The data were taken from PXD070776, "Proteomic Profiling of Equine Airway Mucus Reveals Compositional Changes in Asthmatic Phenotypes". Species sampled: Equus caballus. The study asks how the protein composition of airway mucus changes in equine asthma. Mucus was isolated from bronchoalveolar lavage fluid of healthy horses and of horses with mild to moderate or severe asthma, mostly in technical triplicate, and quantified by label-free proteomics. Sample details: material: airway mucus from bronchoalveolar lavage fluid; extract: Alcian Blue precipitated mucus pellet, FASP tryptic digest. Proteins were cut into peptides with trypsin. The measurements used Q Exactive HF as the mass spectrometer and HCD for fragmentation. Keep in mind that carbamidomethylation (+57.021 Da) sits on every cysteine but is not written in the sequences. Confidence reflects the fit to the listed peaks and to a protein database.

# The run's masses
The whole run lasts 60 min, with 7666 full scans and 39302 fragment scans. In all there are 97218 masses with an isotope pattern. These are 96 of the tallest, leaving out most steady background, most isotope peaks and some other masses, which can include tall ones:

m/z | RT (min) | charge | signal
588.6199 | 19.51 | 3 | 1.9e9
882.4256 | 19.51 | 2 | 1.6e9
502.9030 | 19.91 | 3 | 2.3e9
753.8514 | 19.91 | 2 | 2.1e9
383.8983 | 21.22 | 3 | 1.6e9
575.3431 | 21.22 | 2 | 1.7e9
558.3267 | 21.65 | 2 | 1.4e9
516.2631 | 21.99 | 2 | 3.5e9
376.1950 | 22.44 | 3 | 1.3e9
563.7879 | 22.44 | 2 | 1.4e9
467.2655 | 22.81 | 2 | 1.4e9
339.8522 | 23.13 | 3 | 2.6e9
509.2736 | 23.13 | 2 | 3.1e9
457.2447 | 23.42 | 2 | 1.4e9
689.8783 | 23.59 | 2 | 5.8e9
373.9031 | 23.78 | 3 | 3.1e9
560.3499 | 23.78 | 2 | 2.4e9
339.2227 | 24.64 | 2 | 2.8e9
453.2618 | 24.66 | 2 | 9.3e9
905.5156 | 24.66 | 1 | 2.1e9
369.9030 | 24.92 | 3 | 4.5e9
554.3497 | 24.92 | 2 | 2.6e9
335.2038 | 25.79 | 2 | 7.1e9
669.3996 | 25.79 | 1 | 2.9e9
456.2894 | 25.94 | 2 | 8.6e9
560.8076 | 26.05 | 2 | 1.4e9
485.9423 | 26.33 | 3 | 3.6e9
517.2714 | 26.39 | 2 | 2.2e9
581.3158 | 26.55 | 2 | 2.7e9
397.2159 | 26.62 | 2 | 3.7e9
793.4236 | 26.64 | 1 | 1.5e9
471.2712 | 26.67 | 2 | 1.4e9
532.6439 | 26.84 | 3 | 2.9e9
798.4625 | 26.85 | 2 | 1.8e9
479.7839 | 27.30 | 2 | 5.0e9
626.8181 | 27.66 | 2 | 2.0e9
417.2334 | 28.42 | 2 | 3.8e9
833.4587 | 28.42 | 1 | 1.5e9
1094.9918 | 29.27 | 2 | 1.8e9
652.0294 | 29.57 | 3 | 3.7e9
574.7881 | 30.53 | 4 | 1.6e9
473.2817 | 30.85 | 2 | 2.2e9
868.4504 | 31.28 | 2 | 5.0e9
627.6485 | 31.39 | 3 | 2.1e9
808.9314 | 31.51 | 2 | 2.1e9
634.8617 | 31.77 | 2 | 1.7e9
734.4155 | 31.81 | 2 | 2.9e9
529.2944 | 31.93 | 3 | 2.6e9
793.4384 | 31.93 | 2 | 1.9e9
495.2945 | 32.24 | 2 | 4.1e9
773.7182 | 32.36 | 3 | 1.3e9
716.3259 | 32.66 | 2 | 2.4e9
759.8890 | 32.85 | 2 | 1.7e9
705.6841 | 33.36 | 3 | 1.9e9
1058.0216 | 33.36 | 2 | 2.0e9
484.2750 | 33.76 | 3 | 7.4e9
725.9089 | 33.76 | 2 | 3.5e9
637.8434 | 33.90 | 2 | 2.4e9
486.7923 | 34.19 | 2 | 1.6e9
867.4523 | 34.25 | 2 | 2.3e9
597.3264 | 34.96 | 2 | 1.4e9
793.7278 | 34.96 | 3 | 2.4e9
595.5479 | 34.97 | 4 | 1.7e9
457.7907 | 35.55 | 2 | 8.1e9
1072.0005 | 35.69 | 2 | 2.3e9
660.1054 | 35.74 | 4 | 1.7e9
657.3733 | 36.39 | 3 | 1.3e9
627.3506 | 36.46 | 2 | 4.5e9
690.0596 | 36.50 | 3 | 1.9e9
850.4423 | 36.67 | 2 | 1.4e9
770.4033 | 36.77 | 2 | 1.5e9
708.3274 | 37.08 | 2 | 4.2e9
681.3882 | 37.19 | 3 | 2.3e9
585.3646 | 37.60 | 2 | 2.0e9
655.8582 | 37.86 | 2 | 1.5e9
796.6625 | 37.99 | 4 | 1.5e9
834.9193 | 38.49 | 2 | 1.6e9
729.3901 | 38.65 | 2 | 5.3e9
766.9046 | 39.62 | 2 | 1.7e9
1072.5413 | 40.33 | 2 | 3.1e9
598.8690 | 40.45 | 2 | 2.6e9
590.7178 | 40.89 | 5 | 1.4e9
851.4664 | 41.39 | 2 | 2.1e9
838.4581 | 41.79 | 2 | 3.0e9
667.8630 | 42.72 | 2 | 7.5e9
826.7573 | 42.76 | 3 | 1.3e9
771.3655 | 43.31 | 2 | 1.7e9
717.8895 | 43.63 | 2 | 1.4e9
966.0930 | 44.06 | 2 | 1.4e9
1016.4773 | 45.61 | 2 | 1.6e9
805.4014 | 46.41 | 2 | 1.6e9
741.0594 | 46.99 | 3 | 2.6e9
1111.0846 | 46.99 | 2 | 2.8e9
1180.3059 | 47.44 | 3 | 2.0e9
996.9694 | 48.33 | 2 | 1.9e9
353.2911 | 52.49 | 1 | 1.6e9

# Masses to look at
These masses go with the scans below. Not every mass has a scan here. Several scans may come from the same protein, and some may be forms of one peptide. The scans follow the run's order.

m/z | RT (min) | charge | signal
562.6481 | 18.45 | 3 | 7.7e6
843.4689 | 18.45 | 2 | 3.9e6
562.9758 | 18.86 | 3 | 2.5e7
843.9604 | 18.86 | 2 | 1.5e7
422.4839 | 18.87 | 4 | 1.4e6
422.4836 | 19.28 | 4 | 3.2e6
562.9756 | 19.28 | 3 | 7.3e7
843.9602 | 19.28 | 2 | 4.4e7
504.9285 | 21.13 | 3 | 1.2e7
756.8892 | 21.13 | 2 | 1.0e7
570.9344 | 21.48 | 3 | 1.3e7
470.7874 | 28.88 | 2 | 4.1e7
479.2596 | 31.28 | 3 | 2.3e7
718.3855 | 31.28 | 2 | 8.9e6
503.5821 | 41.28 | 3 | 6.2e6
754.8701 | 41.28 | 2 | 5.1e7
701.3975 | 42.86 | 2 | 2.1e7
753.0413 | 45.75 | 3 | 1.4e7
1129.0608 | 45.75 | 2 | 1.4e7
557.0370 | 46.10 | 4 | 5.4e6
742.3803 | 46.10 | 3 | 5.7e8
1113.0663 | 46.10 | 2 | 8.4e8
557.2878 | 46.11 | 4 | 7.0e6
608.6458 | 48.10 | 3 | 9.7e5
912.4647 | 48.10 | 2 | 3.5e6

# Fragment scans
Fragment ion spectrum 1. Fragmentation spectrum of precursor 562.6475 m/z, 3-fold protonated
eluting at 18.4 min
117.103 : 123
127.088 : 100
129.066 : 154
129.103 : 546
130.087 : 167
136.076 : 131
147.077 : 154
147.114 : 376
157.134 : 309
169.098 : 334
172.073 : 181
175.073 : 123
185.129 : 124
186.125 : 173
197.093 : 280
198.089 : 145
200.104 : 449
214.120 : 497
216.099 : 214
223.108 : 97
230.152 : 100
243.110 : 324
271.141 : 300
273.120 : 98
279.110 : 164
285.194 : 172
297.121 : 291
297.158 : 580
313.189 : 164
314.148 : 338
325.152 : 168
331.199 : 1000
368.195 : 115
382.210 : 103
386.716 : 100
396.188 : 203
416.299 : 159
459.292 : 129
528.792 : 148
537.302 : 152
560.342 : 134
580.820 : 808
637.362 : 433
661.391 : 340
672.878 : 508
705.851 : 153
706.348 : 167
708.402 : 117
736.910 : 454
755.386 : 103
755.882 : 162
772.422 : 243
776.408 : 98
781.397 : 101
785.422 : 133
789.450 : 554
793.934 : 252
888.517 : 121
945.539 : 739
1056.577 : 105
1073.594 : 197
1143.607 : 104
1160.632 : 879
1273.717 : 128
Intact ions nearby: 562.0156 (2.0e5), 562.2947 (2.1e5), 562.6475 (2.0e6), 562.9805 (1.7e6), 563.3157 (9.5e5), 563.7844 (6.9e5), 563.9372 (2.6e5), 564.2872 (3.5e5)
Fragment matches:
| m/z | ion |
|---|---|
| 147.114 | y1 +K |
| 331.199 | y3 +PS |
| 459.292 | y4 +K |
| 230.152 | y4 2+ |
| 560.342 | y5 +T |
| 661.391 | y6 +T |
| 789.450 | y7 +Q |
| 888.517 | y8 +V |
| 945.539 | y9 +G |
| 1073.594 | y10 +Q |
| 537.302 | y10 2+ |
| 1160.632 | y11 +S |
| 580.820 | y11 2+ |
| 1273.717 | y12 +I |
| 637.362 | y12 2+ |
| 672.878 | y13 2+ +A |
| 708.402 | y14 2+ +A |
| 736.910 | y15 2+ +G |
| 793.934 | y16 2+ +N |
| 214.120 | b2 +VN |
| 271.141 | b3 +G |
| 129.103 | y1-H2O |
| 130.087 | y1-NH3 |
| 313.189 | y3-H2O |
| 772.422 | y7-NH3 |
| 386.716 | y7-NH3 2+ |
| 1056.577 | y10-NH3 |
| 528.792 | y10-NH3 2+ |
| 1143.607 | y11-NH3 |
| 785.422 | y16-NH3 2+ |
| 197.093 | b2-NH3 |
| 325.152 | b4-NH3 |
| 396.188 | b5-NH3 |
| 186.125 | a2 |
| 129.066 | GA internal |
| 157.134 | AI-CO internal |
| 172.073 | NG internal |
| 185.129 | AI internal |
| 198.089 | SQ-H2O internal |
| 200.104 | GAA internal |
| 216.099 | SQ internal |
| 243.110 | NGA internal |
| 273.120 | SQG internal |
| 314.148 | NGAA internal |
Proposed peptides: {"VNGAAISQGVQTTKPSK": 0.99}
Protein: Immmunoglobulin lambda light chain variable region (IGL, A0A0A1E6F3)

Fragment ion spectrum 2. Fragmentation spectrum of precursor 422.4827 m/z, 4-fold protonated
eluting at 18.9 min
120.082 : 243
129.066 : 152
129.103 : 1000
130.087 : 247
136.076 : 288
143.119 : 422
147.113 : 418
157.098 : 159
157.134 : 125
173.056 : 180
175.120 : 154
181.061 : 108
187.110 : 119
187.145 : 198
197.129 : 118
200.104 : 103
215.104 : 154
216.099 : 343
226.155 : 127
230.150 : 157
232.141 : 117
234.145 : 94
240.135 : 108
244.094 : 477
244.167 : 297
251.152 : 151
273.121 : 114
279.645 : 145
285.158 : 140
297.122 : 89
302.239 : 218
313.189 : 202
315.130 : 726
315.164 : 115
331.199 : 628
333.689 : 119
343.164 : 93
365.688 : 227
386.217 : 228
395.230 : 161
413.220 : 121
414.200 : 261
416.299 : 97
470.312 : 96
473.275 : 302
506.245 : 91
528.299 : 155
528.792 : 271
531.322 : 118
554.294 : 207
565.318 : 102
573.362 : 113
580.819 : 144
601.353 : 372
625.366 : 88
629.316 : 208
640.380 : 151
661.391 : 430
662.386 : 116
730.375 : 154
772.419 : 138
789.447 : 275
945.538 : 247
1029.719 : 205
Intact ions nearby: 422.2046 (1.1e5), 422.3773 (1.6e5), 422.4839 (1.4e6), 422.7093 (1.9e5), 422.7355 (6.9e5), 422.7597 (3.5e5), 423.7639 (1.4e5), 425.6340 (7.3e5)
Relative to scan 1, this peptide measures about 0.98 Da heavier. The peaks in common include scan 1's y1, y3, y4 2+, y6, y7, y9 and y11 2+. Shifted by that mass: scan 1's b2 to 215.104.
Fragment matches:
| m/z | ion |
|---|---|
| 147.113 | y1 +K |
| 234.145 | y2 +S |
| 331.199 | y3 +P |
| 230.150 | y4 2+ +K |
| 661.391 | y6 +TT |
| 789.447 | y7 +Q |
| 395.230 | y7 2+ |
| 945.538 | y9 +GV |
| 473.275 | y9 2+ |
| 580.819 | y11 2+ +SQ |
| 215.104 | b2 +VN[Deamidated] |
| 343.164 | b4 +GA |
| 414.200 | b5 +A |
| 129.103 | y1-H2O |
| 130.087 | y1-NH3 |
| 313.189 | y3-H2O |
| 157.098 | y3-H2O 2+ |
| 772.419 | y7-NH3 |
| 386.217 | y7-H2O 2+ |
| 528.299 | y10-H2O 2+ |
| 528.792 | y10-NH3 2+ |
| 187.110 | a2 |
| 200.104 | GAA internal |
| 244.094 | N[Deamidated]GA internal |
| 273.121 | SQG internal |
| 285.158 | QGV internal |
| 315.130 | N[Deamidated]GAA internal |
Proposed peptides: {"VN[Deamidated]GAAISQGVQTTKPSK": 0.98}
Protein: Immmunoglobulin lambda light chain variable region (IGL, A0A0A1E6F3)

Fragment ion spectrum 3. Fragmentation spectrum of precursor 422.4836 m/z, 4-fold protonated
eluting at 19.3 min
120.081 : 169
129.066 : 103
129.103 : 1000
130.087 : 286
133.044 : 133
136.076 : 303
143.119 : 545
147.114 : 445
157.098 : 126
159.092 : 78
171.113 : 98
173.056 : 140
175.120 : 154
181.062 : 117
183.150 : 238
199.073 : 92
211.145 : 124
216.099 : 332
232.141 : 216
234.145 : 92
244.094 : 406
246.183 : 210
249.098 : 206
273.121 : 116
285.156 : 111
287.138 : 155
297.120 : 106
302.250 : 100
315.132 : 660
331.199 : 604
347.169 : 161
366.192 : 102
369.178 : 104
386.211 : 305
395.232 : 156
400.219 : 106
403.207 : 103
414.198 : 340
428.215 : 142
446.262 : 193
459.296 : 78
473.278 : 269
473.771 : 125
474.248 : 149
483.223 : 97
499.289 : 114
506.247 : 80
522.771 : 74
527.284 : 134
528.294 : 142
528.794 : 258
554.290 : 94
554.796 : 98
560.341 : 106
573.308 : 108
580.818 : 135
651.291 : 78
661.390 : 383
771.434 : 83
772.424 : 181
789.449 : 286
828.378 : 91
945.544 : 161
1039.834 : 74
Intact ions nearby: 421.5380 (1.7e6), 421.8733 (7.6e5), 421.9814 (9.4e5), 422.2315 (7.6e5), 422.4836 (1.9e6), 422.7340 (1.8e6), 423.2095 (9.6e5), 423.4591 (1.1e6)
Same precursor as scan 2 and at about the same time. The peaks in common include that scan's y2, y3, y6, y7, y7 2+, y9, y9 2+ and y11 2+.
Fragment matches:
| m/z | ion |
|---|---|
| 147.114 | y1 +K |
| 234.145 | y2 +S |
| 331.199 | y3 +P |
| 459.296 | y4 +K |
| 560.341 | y5 +T |
| 661.390 | y6 +T |
| 789.449 | y7 +Q |
| 395.232 | y7 2+ |
| 945.544 | y9 +GV |
| 473.278 | y9 2+ |
| 580.818 | y11 2+ +SQ |
| 414.198 | b5 |
| 527.284 | b6 +I |
| 129.103 | y1-H2O |
| 130.087 | y1-NH3 |
| 157.098 | y3-H2O 2+ |
| 771.434 | y7-H2O |
| 772.424 | y7-NH3 |
| 528.294 | y10-H2O 2+ |
| 528.794 | y10-NH3 2+ |
| 499.289 | a6 |
| 244.094 | N[Deamidated]GA internal |
| 273.121 | SQG internal |
| 285.156 | QGV internal |
| 315.132 | N[Deamidated]GAA internal |
| 400.219 | AISQ internal |
Proposed peptides: {"VN[Deamidated]GAAISQGVQTTKPSK": 0.90}
Protein: Immmunoglobulin lambda light chain variable region (IGL, A0A0A1E6F3)

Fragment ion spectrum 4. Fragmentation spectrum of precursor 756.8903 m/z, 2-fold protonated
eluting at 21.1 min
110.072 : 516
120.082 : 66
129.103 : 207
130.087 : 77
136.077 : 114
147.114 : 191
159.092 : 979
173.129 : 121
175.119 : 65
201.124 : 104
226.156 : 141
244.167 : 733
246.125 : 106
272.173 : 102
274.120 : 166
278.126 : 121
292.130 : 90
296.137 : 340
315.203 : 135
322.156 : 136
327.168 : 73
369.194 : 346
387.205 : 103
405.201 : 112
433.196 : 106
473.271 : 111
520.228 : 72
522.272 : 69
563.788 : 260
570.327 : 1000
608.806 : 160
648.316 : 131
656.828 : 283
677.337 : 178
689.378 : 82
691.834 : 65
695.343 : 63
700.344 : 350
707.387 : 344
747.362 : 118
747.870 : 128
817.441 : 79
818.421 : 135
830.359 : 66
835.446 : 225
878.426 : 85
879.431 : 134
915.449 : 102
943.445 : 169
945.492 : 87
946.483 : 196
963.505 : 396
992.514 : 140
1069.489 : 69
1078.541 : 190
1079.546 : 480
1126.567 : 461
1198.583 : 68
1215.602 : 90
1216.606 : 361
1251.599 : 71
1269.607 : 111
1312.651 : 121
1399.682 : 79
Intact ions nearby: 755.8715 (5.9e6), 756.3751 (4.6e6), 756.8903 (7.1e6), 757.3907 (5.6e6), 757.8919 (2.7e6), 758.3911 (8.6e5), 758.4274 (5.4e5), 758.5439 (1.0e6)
Fragment matches:
| m/z | ion |
|---|---|
| 147.114 | y1 +K |
| 244.167 | y2 +P |
| 315.203 | y3 +A |
| 473.271 | y5 +GT |
| 570.327 | y6 +P |
| 707.387 | y7 +H |
| 835.446 | y8 +Q |
| 963.505 | y9 +Q |
| 1126.567 | y10 +Y |
| 563.788 | y10 2+ |
| 1312.651 | y11 +W |
| 656.828 | y11 2+ |
| 1399.682 | y12 +S |
| 700.344 | y12 2+ |
| 201.124 | b2 +IS |
| 387.205 | b3 +W |
| 943.445 | b7 |
| 1269.607 | b11 |
| 129.103 | y1-H2O |
| 130.087 | y1-NH3 |
| 226.156 | y2-H2O |
| 689.378 | y7-H2O |
| 817.441 | y8-H2O |
| 818.421 | y8-NH3 |
| 945.492 | y9-H2O |
| 946.483 | y9-NH3 |
| 648.316 | y11-NH3 2+ |
| 691.834 | y12-NH3 2+ |
| 369.194 | b3-H2O |
| 1251.599 | b11-H2O |
| 173.129 | a2 |
| 915.449 | a7 |
| 246.125 | SW-CO internal |
| 274.120 | SW internal |
| 292.130 | YQ internal |
| 327.168 | PGTA internal |
| 110.072 | Imm-H |
| 136.077 | Imm-Y |
| 159.092 | Imm-W |
Proposed peptides: {"ISWYQQHPGTAPK": 0.99}
Protein: a variant or close relative of Immmunoglobulin lambda light chain variable region (IGL, A0A0A1E6F3)

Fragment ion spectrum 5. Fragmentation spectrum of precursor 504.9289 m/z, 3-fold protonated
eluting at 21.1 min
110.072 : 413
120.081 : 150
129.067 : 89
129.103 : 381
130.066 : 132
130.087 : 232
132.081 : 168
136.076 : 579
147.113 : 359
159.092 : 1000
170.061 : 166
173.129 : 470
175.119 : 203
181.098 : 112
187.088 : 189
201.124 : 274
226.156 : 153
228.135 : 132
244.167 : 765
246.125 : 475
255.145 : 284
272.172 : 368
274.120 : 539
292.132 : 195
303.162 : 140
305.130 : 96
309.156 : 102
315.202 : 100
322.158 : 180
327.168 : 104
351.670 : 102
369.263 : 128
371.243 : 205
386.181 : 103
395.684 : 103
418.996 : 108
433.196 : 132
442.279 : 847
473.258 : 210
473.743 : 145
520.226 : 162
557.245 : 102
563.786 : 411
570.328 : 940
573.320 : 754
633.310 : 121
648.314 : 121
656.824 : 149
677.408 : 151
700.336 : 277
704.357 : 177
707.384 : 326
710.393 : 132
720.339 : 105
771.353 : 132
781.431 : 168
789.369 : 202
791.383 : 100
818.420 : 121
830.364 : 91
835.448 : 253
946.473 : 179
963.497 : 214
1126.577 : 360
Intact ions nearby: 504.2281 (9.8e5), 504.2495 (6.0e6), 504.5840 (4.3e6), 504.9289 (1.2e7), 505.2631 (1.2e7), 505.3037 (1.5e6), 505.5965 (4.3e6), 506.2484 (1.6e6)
Same neutral mass as scan 4, in a different charge state and at about the same time. Recurring here: scan 4's y6, y7, y8, y9, y10, y10 2+, y11 2+ and y12 2+.
Fragment matches:
| m/z | ion |
|---|---|
| 147.113 | y1 +K |
| 244.167 | y2 +P |
| 315.202 | y3 +A |
| 570.328 | y6 +PGT |
| 707.384 | y7 +H |
| 835.448 | y8 +Q |
| 963.497 | y9 +Q |
| 1126.577 | y10 +Y |
| 563.786 | y10 2+ |
| 656.824 | y11 2+ +W |
| 700.336 | y12 2+ +S |
| 201.124 | b2 +IS |
| 129.103 | y1-H2O |
| 130.087 | y1-NH3 |
| 226.156 | y2-H2O |
| 228.135 | y5-H2O 2+ |
| 818.420 | y8-NH3 |
| 946.473 | y9-NH3 |
| 473.258 | y9-H2O 2+ |
| 473.743 | y9-NH3 2+ |
| 648.314 | y11-NH3 2+ |
| 789.369 | b6-NH3 |
| 173.129 | a2 |
| 246.125 | SW-CO internal |
| 274.120 | SW internal |
| 292.132 | YQ internal |
| 327.168 | PGTA internal |
| 557.245 | YQQH internal |
| 110.072 | Imm-H |
| 136.076 | Imm-Y |
| 159.092 | Imm-W |
Proposed peptides: {"ISWYQQHPGTAPK": 0.99}
Protein: a variant or close relative of Immmunoglobulin lambda light chain variable region (IGL, A0A0A1E6F3)

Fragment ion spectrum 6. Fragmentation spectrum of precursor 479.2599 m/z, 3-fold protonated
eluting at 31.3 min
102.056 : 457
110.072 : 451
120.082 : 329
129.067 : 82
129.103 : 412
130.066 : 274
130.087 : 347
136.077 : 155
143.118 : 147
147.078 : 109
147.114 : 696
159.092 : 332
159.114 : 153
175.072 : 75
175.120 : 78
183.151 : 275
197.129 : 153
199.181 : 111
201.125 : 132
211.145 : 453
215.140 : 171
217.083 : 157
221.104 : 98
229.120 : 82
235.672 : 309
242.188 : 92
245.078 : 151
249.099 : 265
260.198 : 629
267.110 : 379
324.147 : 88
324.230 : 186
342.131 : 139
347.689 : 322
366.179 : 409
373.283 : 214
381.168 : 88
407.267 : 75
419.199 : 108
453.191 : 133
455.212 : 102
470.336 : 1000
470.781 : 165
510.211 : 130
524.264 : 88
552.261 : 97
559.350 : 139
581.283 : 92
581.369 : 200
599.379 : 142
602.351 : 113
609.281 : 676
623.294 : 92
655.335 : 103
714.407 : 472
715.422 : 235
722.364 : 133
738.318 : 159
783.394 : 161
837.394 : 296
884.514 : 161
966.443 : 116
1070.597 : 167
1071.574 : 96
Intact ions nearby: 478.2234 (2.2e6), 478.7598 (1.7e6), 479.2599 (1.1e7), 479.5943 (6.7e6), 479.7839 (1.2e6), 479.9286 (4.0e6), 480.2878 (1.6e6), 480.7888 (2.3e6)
Fragment matches:
| m/z | ion |
|---|---|
| 147.114 | y1 +K |
| 260.198 | y2 +L |
| 373.283 | y3 +L |
| 470.336 | y4 +P |
| 235.672 | y4 2+ |
| 599.379 | y5 +E |
| 714.407 | y6 +D |
| 884.514 | y8 +GL |
| 1070.597 | y9 +W |
| 229.120 | b2 +VE |
| 366.179 | b3 +H |
| 552.261 | b4 +W |
| 609.281 | b5 +G |
| 722.364 | b6 +L |
| 837.394 | b7 +D |
| 419.199 | b7 2+ |
| 966.443 | b8 +E |
| 129.103 | y1-H2O |
| 130.087 | y1-NH3 |
| 242.188 | y2-H2O |
| 581.369 | y5-H2O |
| 201.125 | a2 |
| 524.264 | a4 |
| 581.283 | a5 |
| 183.151 | PL-CO internal |
| 211.145 | PL internal |
| 217.083 | DE-CO internal |
| 245.078 | DE internal |
| 249.099 | EH-H2O internal |
| 267.110 | EH internal |
| 324.147 | HW internal |
| 324.230 | PLL internal |
| 342.131 | DEP internal |
| 381.168 | HWG internal |
| 453.191 | EHW internal |
| 510.211 | EHWG internal |
| 102.056 | Imm-E |
| 110.072 | Imm-H |
| 159.092 | Imm-W |
Proposed peptides: {"VEHWGLDEPLLK": 0.99}
Protein: Major histocompatibility complex, class II, DR alpha (HLA-DRA, F6S981)

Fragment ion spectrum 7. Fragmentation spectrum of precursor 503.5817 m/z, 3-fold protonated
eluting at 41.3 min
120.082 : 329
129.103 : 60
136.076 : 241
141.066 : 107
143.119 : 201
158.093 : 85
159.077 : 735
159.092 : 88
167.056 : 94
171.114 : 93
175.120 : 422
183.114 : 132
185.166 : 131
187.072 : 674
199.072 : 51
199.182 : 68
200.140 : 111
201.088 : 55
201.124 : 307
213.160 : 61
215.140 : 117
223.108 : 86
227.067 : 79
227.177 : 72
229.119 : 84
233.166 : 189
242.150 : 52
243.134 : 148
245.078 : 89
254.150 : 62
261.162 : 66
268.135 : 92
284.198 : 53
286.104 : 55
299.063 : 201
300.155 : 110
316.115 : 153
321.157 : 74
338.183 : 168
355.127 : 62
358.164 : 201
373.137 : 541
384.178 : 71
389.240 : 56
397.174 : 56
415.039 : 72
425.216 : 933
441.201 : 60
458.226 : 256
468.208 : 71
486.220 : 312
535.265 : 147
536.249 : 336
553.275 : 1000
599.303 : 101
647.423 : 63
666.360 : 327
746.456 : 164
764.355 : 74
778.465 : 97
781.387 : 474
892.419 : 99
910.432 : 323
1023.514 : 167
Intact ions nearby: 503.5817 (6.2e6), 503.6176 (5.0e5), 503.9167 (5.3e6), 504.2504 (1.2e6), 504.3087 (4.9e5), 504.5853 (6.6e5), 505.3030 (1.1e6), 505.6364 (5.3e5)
Fragment matches:
| m/z | ion |
|---|---|
| 175.120 | y1 +R |
| 338.183 | y2 +Y |
| 425.216 | y3 +S |
| 553.275 | y4 +Q |
| 666.360 | y5 +L |
| 781.387 | y6 +D |
| 910.432 | y7 +E |
| 1023.514 | y8 +L |
| 187.072 | b2 +DA |
| 316.115 | b3 +E |
| 373.137 | b4 +G |
| 486.220 | b5 +I |
| 599.303 | b6 +L |
| 158.093 | y1-NH3 |
| 321.157 | y2-NH3 |
| 535.265 | y4-H2O |
| 536.249 | y4-NH3 |
| 268.135 | y4-H2O 2+ |
| 764.355 | y6-NH3 |
| 892.419 | y7-H2O |
| 355.127 | b4-H2O |
| 468.208 | b5-H2O |
| 159.077 | a2 |
| 458.226 | a5 |
| 143.119 | GI-CO internal |
| 171.114 | GI internal |
| 199.182 | IL-CO internal |
| 201.088 | AE internal |
| 201.124 | DL-CO internal |
| 215.140 | LE-CO internal |
| 227.067 | ED-H2O internal |
| 227.177 | IL internal |
| 229.119 | DL internal |
| 242.150 | LQ internal |
| 243.134 | LE internal |
| 245.078 | ED internal |
| 284.198 | GIL internal |
| 300.155 | EGI internal |
| 358.164 | LED internal |
| 136.076 | Imm-Y |
Proposed peptides: {"DAEGILEDLQSYR": 0.99}
Protein: CYFIP related Rac1 interactor B (CYRIB, A0A9L0SSS2)

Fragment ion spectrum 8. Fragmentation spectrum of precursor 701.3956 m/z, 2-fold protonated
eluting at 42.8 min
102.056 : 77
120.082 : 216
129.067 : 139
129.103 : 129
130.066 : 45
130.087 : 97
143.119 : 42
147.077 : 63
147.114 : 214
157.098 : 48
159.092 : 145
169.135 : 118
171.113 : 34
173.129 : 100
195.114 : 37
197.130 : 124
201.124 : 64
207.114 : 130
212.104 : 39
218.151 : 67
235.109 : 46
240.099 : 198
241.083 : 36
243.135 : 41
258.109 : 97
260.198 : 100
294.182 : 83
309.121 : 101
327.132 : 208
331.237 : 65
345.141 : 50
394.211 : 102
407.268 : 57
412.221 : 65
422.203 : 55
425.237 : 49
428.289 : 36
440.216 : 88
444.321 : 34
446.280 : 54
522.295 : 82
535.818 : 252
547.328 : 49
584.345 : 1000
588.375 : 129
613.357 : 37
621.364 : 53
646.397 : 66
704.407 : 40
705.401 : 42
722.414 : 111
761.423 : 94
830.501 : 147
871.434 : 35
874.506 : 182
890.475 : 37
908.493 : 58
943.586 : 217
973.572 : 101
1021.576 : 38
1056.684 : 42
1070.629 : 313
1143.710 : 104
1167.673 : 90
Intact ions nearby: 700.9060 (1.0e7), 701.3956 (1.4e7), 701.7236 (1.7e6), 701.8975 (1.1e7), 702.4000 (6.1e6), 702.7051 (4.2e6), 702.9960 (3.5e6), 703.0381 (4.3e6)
Fragment matches:
| m/z | ion |
|---|---|
| 147.114 | y1 +K |
| 260.198 | y2 +L |
| 446.280 | y3 +W |
| 547.328 | y4 +T |
| 646.397 | y5 +V |
| 761.423 | y6 +D |
| 874.506 | y7 +I |
| 973.572 | y8 +V |
| 1070.629 | y9 +P |
| 535.818 | y9 2+ |
| 1167.673 | y10 +P |
| 584.345 | y10 2+ |
| 235.109 | b2 +FS |
| 129.103 | y1-H2O |
| 130.087 | y1-NH3 |
| 207.114 | a2 |
| 169.135 | PV-CO internal |
| 173.129 | VT-CO internal |
| 195.114 | PP internal |
| 197.130 | PV internal |
| 201.124 | VT internal |
| 294.182 | PPV internal |
| 407.268 | PPVI internal |
| 522.295 | PPVID internal |
| 621.364 | PPVIDV internal |
| 120.082 | Imm-F |
| 159.092 | Imm-W |
Proposed peptides: {"FSPPVIDVTWLK": 0.99}
Protein: Major histocompatibility complex, class II, DR alpha (HLA-DRA, F6S981)

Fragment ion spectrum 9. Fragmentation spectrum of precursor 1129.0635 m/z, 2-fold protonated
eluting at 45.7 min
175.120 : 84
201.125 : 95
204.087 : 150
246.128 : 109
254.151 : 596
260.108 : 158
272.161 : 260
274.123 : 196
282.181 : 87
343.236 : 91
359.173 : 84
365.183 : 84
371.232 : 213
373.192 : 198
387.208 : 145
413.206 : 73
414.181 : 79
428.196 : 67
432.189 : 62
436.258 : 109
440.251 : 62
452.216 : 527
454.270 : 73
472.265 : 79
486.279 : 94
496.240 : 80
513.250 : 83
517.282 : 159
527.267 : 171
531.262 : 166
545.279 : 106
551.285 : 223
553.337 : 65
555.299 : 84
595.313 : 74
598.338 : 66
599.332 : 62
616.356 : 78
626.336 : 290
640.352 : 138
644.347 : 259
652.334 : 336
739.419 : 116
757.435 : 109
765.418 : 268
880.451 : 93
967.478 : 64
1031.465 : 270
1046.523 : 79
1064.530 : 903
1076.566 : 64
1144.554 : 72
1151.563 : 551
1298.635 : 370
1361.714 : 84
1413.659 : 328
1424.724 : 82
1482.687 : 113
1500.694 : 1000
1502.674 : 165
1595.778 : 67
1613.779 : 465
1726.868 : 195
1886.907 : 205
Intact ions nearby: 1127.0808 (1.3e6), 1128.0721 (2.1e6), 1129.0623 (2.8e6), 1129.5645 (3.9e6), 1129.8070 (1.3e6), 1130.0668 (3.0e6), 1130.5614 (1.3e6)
Fragment matches:
| m/z | ion |
|---|---|
| 365.183 | y2 +W[Dioxidation]K |
| 452.216 | y3 +S |
| 551.285 | y4 +V |
| 652.334 | y5 +T |
| 765.418 | y6 +L |
| 880.451 | y7 +D |
| 967.478 | y8 +S |
| 1064.530 | y9 +P |
| 1151.563 | y10 +S |
| 1298.635 | y11 +F |
| 1413.659 | y12 +D |
| 1500.694 | y13 +S |
| 1613.779 | y14 +I |
| 1726.868 | y15 +L |
| 1886.907 | y16 +C |
| 272.161 | b3 +ATV |
| 371.232 | b4 +V |
| 531.262 | b5 +C |
| 644.347 | b6 +L |
| 757.435 | b7 +I |
| 1046.523 | y9-H2O |
| 1482.687 | y13-H2O |
| 1595.778 | y14-H2O |
| 254.151 | b3-H2O |
| 513.250 | b5-H2O |
| 626.336 | b6-H2O |
| 739.419 | b7-H2O |
| 343.236 | a4 |
| 616.356 | a6 |
| 201.125 | TV internal |
| 246.128 | CL-CO internal |
| 260.108 | VC internal |
| 274.123 | CL internal |
| 373.192 | VCL internal |
| 387.208 | CLI internal |
| 413.206 | PSDL internal |
| 472.265 | VVCL internal |
| 486.279 | VCLI internal |
Proposed peptides: {"ATVVCLISDFSPSDLTVSW[Dioxidation]K": 0.90}
Protein: Immmunoglobulin lambda light chain variable region (IGL, A0A0A1E6F3)

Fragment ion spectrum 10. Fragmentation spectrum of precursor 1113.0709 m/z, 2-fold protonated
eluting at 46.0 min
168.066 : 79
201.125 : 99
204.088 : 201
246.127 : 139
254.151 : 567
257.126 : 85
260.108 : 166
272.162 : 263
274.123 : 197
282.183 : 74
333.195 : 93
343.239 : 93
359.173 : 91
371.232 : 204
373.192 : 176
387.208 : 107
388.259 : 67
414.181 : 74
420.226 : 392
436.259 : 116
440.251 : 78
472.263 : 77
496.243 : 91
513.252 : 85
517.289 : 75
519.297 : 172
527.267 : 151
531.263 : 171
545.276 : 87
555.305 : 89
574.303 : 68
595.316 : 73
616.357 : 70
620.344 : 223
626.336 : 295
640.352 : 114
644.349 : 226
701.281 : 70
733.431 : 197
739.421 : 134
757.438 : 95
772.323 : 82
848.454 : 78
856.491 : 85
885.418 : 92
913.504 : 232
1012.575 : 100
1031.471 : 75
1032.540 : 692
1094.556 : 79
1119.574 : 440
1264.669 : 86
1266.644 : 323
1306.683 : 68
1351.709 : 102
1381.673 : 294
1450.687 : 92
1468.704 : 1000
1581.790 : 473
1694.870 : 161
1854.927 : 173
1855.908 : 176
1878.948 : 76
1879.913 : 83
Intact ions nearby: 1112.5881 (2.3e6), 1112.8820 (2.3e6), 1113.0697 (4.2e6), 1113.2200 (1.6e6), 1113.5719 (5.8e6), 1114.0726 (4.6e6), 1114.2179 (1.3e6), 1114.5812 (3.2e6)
Relative to scan 9, the neutral mass is about 31.99 Da lighter. Shared peaks include scan 9's b3, b4, b5, b6 and b7. Moved by the same mass: that scan's y2 to 333.195, y3 to 420.226, y4 to 519.297, y5 to 620.344, y6 to 733.431.
Fragment matches:
| m/z | ion |
|---|---|
| 333.195 | y2 +WK |
| 420.226 | y3 +S |
| 519.297 | y4 +V |
| 620.344 | y5 +T |
| 733.431 | y6 +L |
| 848.454 | y7 +D |
| 1032.540 | y9 +PS |
| 1119.574 | y10 +S |
| 1266.644 | y11 +F |
| 1381.673 | y12 +D |
| 1468.704 | y13 +S |
| 1581.790 | y14 +I |
| 1694.870 | y15 +L |
| 1854.927 | y16 +C |
| 272.162 | b3 +ATV |
| 371.232 | b4 +V |
| 531.263 | b5 +C |
| 644.349 | b6 +L |
| 757.438 | b7 +I |
| 1450.687 | y13-H2O |
| 254.151 | b3-H2O |
| 513.252 | b5-H2O |
| 626.336 | b6-H2O |
| 739.421 | b7-H2O |
| 343.239 | a4 |
| 616.357 | a6 |
| 201.125 | TV internal |
| 246.127 | CL-CO internal |
| 260.108 | VC internal |
| 274.123 | CL internal |
| 373.192 | VCL internal |
| 387.208 | CLI internal |
| 472.263 | VVCL internal |
Proposed peptides: {"ATVVCLISDFSPSDLTVSWK": 0.99}
Protein: Immmunoglobulin lambda light chain variable region (IGL, A0A0A1E6F3)

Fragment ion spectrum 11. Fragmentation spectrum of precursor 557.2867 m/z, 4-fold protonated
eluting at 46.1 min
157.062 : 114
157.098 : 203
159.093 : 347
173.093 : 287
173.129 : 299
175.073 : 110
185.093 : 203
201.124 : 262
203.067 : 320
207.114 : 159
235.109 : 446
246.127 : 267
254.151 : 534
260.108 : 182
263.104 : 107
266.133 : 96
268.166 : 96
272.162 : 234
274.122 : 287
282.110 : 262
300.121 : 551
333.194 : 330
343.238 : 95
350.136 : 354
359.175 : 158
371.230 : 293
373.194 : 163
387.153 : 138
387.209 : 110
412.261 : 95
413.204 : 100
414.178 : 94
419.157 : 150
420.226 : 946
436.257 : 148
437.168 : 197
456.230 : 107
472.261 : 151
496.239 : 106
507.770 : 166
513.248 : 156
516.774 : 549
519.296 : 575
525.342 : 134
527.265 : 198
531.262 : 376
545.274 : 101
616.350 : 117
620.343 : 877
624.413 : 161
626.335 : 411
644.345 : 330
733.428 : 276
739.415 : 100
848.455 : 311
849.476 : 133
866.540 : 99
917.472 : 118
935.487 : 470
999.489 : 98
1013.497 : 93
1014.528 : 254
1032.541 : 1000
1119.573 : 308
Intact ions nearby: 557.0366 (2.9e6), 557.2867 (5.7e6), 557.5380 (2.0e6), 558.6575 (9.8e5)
Fragment matches:
| m/z | ion |
|---|---|
| 333.194 | y2 +WK |
| 420.226 | y3 +S |
| 519.296 | y4 +V |
| 620.343 | y5 +T |
| 733.428 | y6 +L |
| 848.455 | y7 +D |
| 935.487 | y8 +S |
| 1032.541 | y9 +P |
| 516.774 | y9 2+ |
| 1119.573 | y10 +S |
| 173.093 | b2 +AT |
| 272.162 | b3 +V |
| 371.230 | b4 +V |
| 531.262 | b5 +C |
| 644.345 | b6 +L |
| 917.472 | y8-H2O |
| 1014.528 | y9-H2O |
| 507.770 | y9-H2O 2+ |
| 254.151 | b3-H2O |
| 513.248 | b5-H2O |
| 626.335 | b6-H2O |
| 739.415 | b7-H2O |
| 343.238 | a4 |
| 616.350 | a6 |
| 157.098 | SP-CO internal |
| 173.129 | TV-CO internal |
| 175.073 | SD-CO internal |
| 185.093 | SP internal |
| 201.124 | TV internal |
| 203.067 | SD internal |
| 207.114 | FS-CO internal |
| 235.109 | FS internal |
| 246.127 | CL-CO internal |
| 260.108 | VC internal |
| 263.104 | DF internal |
| 274.122 | CL internal |
| 282.110 | PSD-H2O internal |
| 300.121 | PSD internal |
| 350.136 | SDF internal |
| 359.175 | VVC internal |
| 373.194 | VCL internal |
| 387.153 | SPSD internal |
| 387.209 | CLI internal |
| 413.204 | PSDL internal |
| 437.168 | SDFS internal |
| 472.261 | VVCL internal |
| 159.093 | Imm-W |
Proposed peptides: {"ATVVCLISDFSPSDLTVSWK selected as M+1": 0.99}
Protein: Immmunoglobulin lambda light chain variable region (IGL, A0A0A1E6F3)

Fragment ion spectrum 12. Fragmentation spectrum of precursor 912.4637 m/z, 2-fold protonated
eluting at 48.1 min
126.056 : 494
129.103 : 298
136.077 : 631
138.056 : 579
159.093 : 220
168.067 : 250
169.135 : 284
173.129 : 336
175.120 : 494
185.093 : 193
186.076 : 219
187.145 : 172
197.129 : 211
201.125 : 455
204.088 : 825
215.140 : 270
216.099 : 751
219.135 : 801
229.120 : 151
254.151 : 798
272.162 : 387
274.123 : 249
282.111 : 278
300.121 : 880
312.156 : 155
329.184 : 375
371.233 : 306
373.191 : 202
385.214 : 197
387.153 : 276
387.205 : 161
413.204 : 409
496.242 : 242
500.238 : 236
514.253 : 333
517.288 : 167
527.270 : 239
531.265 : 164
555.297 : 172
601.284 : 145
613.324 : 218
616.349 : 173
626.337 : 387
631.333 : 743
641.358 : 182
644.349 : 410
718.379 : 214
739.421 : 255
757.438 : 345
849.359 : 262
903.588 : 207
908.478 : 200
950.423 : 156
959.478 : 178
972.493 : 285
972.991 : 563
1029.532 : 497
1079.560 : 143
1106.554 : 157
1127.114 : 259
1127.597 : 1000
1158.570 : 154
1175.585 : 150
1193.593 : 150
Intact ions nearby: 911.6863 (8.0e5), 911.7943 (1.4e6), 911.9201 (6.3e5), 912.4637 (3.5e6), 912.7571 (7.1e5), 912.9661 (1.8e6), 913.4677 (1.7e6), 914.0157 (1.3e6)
Compared with scan 10, the neutral mass is about 401.21 Da lighter. Recurring here: scan 10's b3, b4, b5, b6 and b7. Moved by the same mass: scan 10's y5 to 219.135 (y2 here), y9 to 631.333 (y6 here).
Fragment matches:
| m/z | ion |
|---|---|
| 219.135 | y2 +TV |
| 631.333 | y6 |
| 718.379 | y7 +S |
| 272.162 | b3 +ATV |
| 371.233 | b4 +V |
| 531.265 | b5 +C |
| 644.349 | b6 +L |
| 757.438 | b7 +I |
| 959.478 | b9 +SD |
| 1106.554 | b10 +F |
| 1193.593 | b11 +S |
| 201.125 | y2-H2O |
| 613.324 | y6-H2O |
| 254.151 | b3-H2O |
| 626.337 | b6-H2O |
| 739.421 | b7-H2O |
| 1175.585 | b11-H2O |
| 616.349 | a6 |
| 282.111 | PSD-H2O internal |
| 300.121 | PSD internal |
| 373.191 | VCL internal |
| 387.153 | SPSD internal |
| 413.204 | PSDL internal |
| 514.253 | PSDLT internal |
Proposed peptides: {"ATVVCLISDFSPSDLTV": 0.99}
Protein: Immmunoglobulin lambda light chain variable region (IGL, A0A0A1E6F3)

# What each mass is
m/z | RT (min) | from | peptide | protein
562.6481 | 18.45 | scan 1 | VNGAAISQGVQTTKPSK | IGL
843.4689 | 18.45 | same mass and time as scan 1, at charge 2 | VNGAAISQGVQTTKPSK | IGL
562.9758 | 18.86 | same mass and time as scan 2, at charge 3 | VN[Deamidated]GAAISQGVQTTKPSK | IGL
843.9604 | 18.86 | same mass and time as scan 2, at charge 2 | VN[Deamidated]GAAISQGVQTTKPSK | IGL
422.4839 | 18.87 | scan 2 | VN[Deamidated]GAAISQGVQTTKPSK | IGL
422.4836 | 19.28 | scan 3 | VN[Deamidated]GAAISQGVQTTKPSK | IGL
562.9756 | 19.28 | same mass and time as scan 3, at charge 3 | VN[Deamidated]GAAISQGVQTTKPSK | IGL
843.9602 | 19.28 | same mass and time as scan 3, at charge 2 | VN[Deamidated]GAAISQGVQTTKPSK | IGL
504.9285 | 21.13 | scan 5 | ISWYQQHPGTAPK | a variant or close relative of IGL
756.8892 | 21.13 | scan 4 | ISWYQQHPGTAPK | a variant or close relative of IGL
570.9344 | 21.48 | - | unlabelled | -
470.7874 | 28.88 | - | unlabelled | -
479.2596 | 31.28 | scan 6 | VEHWGLDEPLLK | HLA-DRA
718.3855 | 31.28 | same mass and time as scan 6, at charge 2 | VEHWGLDEPLLK | HLA-DRA
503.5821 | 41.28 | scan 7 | DAEGILEDLQSYR | CYRIB
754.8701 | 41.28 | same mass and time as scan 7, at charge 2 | DAEGILEDLQSYR | CYRIB
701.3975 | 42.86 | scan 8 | FSPPVIDVTWLK | HLA-DRA
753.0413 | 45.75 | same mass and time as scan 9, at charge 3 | ATVVCLISDFSPSDLTVSW[Dioxidation]K | IGL
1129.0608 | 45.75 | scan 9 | ATVVCLISDFSPSDLTVSW[Dioxidation]K | IGL
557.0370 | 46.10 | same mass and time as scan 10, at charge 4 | ATVVCLISDFSPSDLTVSWK | IGL
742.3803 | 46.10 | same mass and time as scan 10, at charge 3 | ATVVCLISDFSPSDLTVSWK | IGL
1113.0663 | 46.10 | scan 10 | ATVVCLISDFSPSDLTVSWK | IGL
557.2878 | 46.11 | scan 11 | ATVVCLISDFSPSDLTVSWK selected as M+1 | IGL
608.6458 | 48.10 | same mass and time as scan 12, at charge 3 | ATVVCLISDFSPSDLTV | IGL
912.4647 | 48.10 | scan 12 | ATVVCLISDFSPSDLTV | IGL

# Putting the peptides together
- Scans 1, 2, 3, 4, 5, 9, 10, 11 and 12: 4 peptides of Immmunoglobulin lambda light chain variable region (IGL, A0A0A1E6F3) or of its close relatives.
- Scans 6 and 8: 2 peptides of Major histocompatibility complex, class II, DR alpha (HLA-DRA, F6S981). These scans cover residues 144-155 and 197-208 of its 261 residues.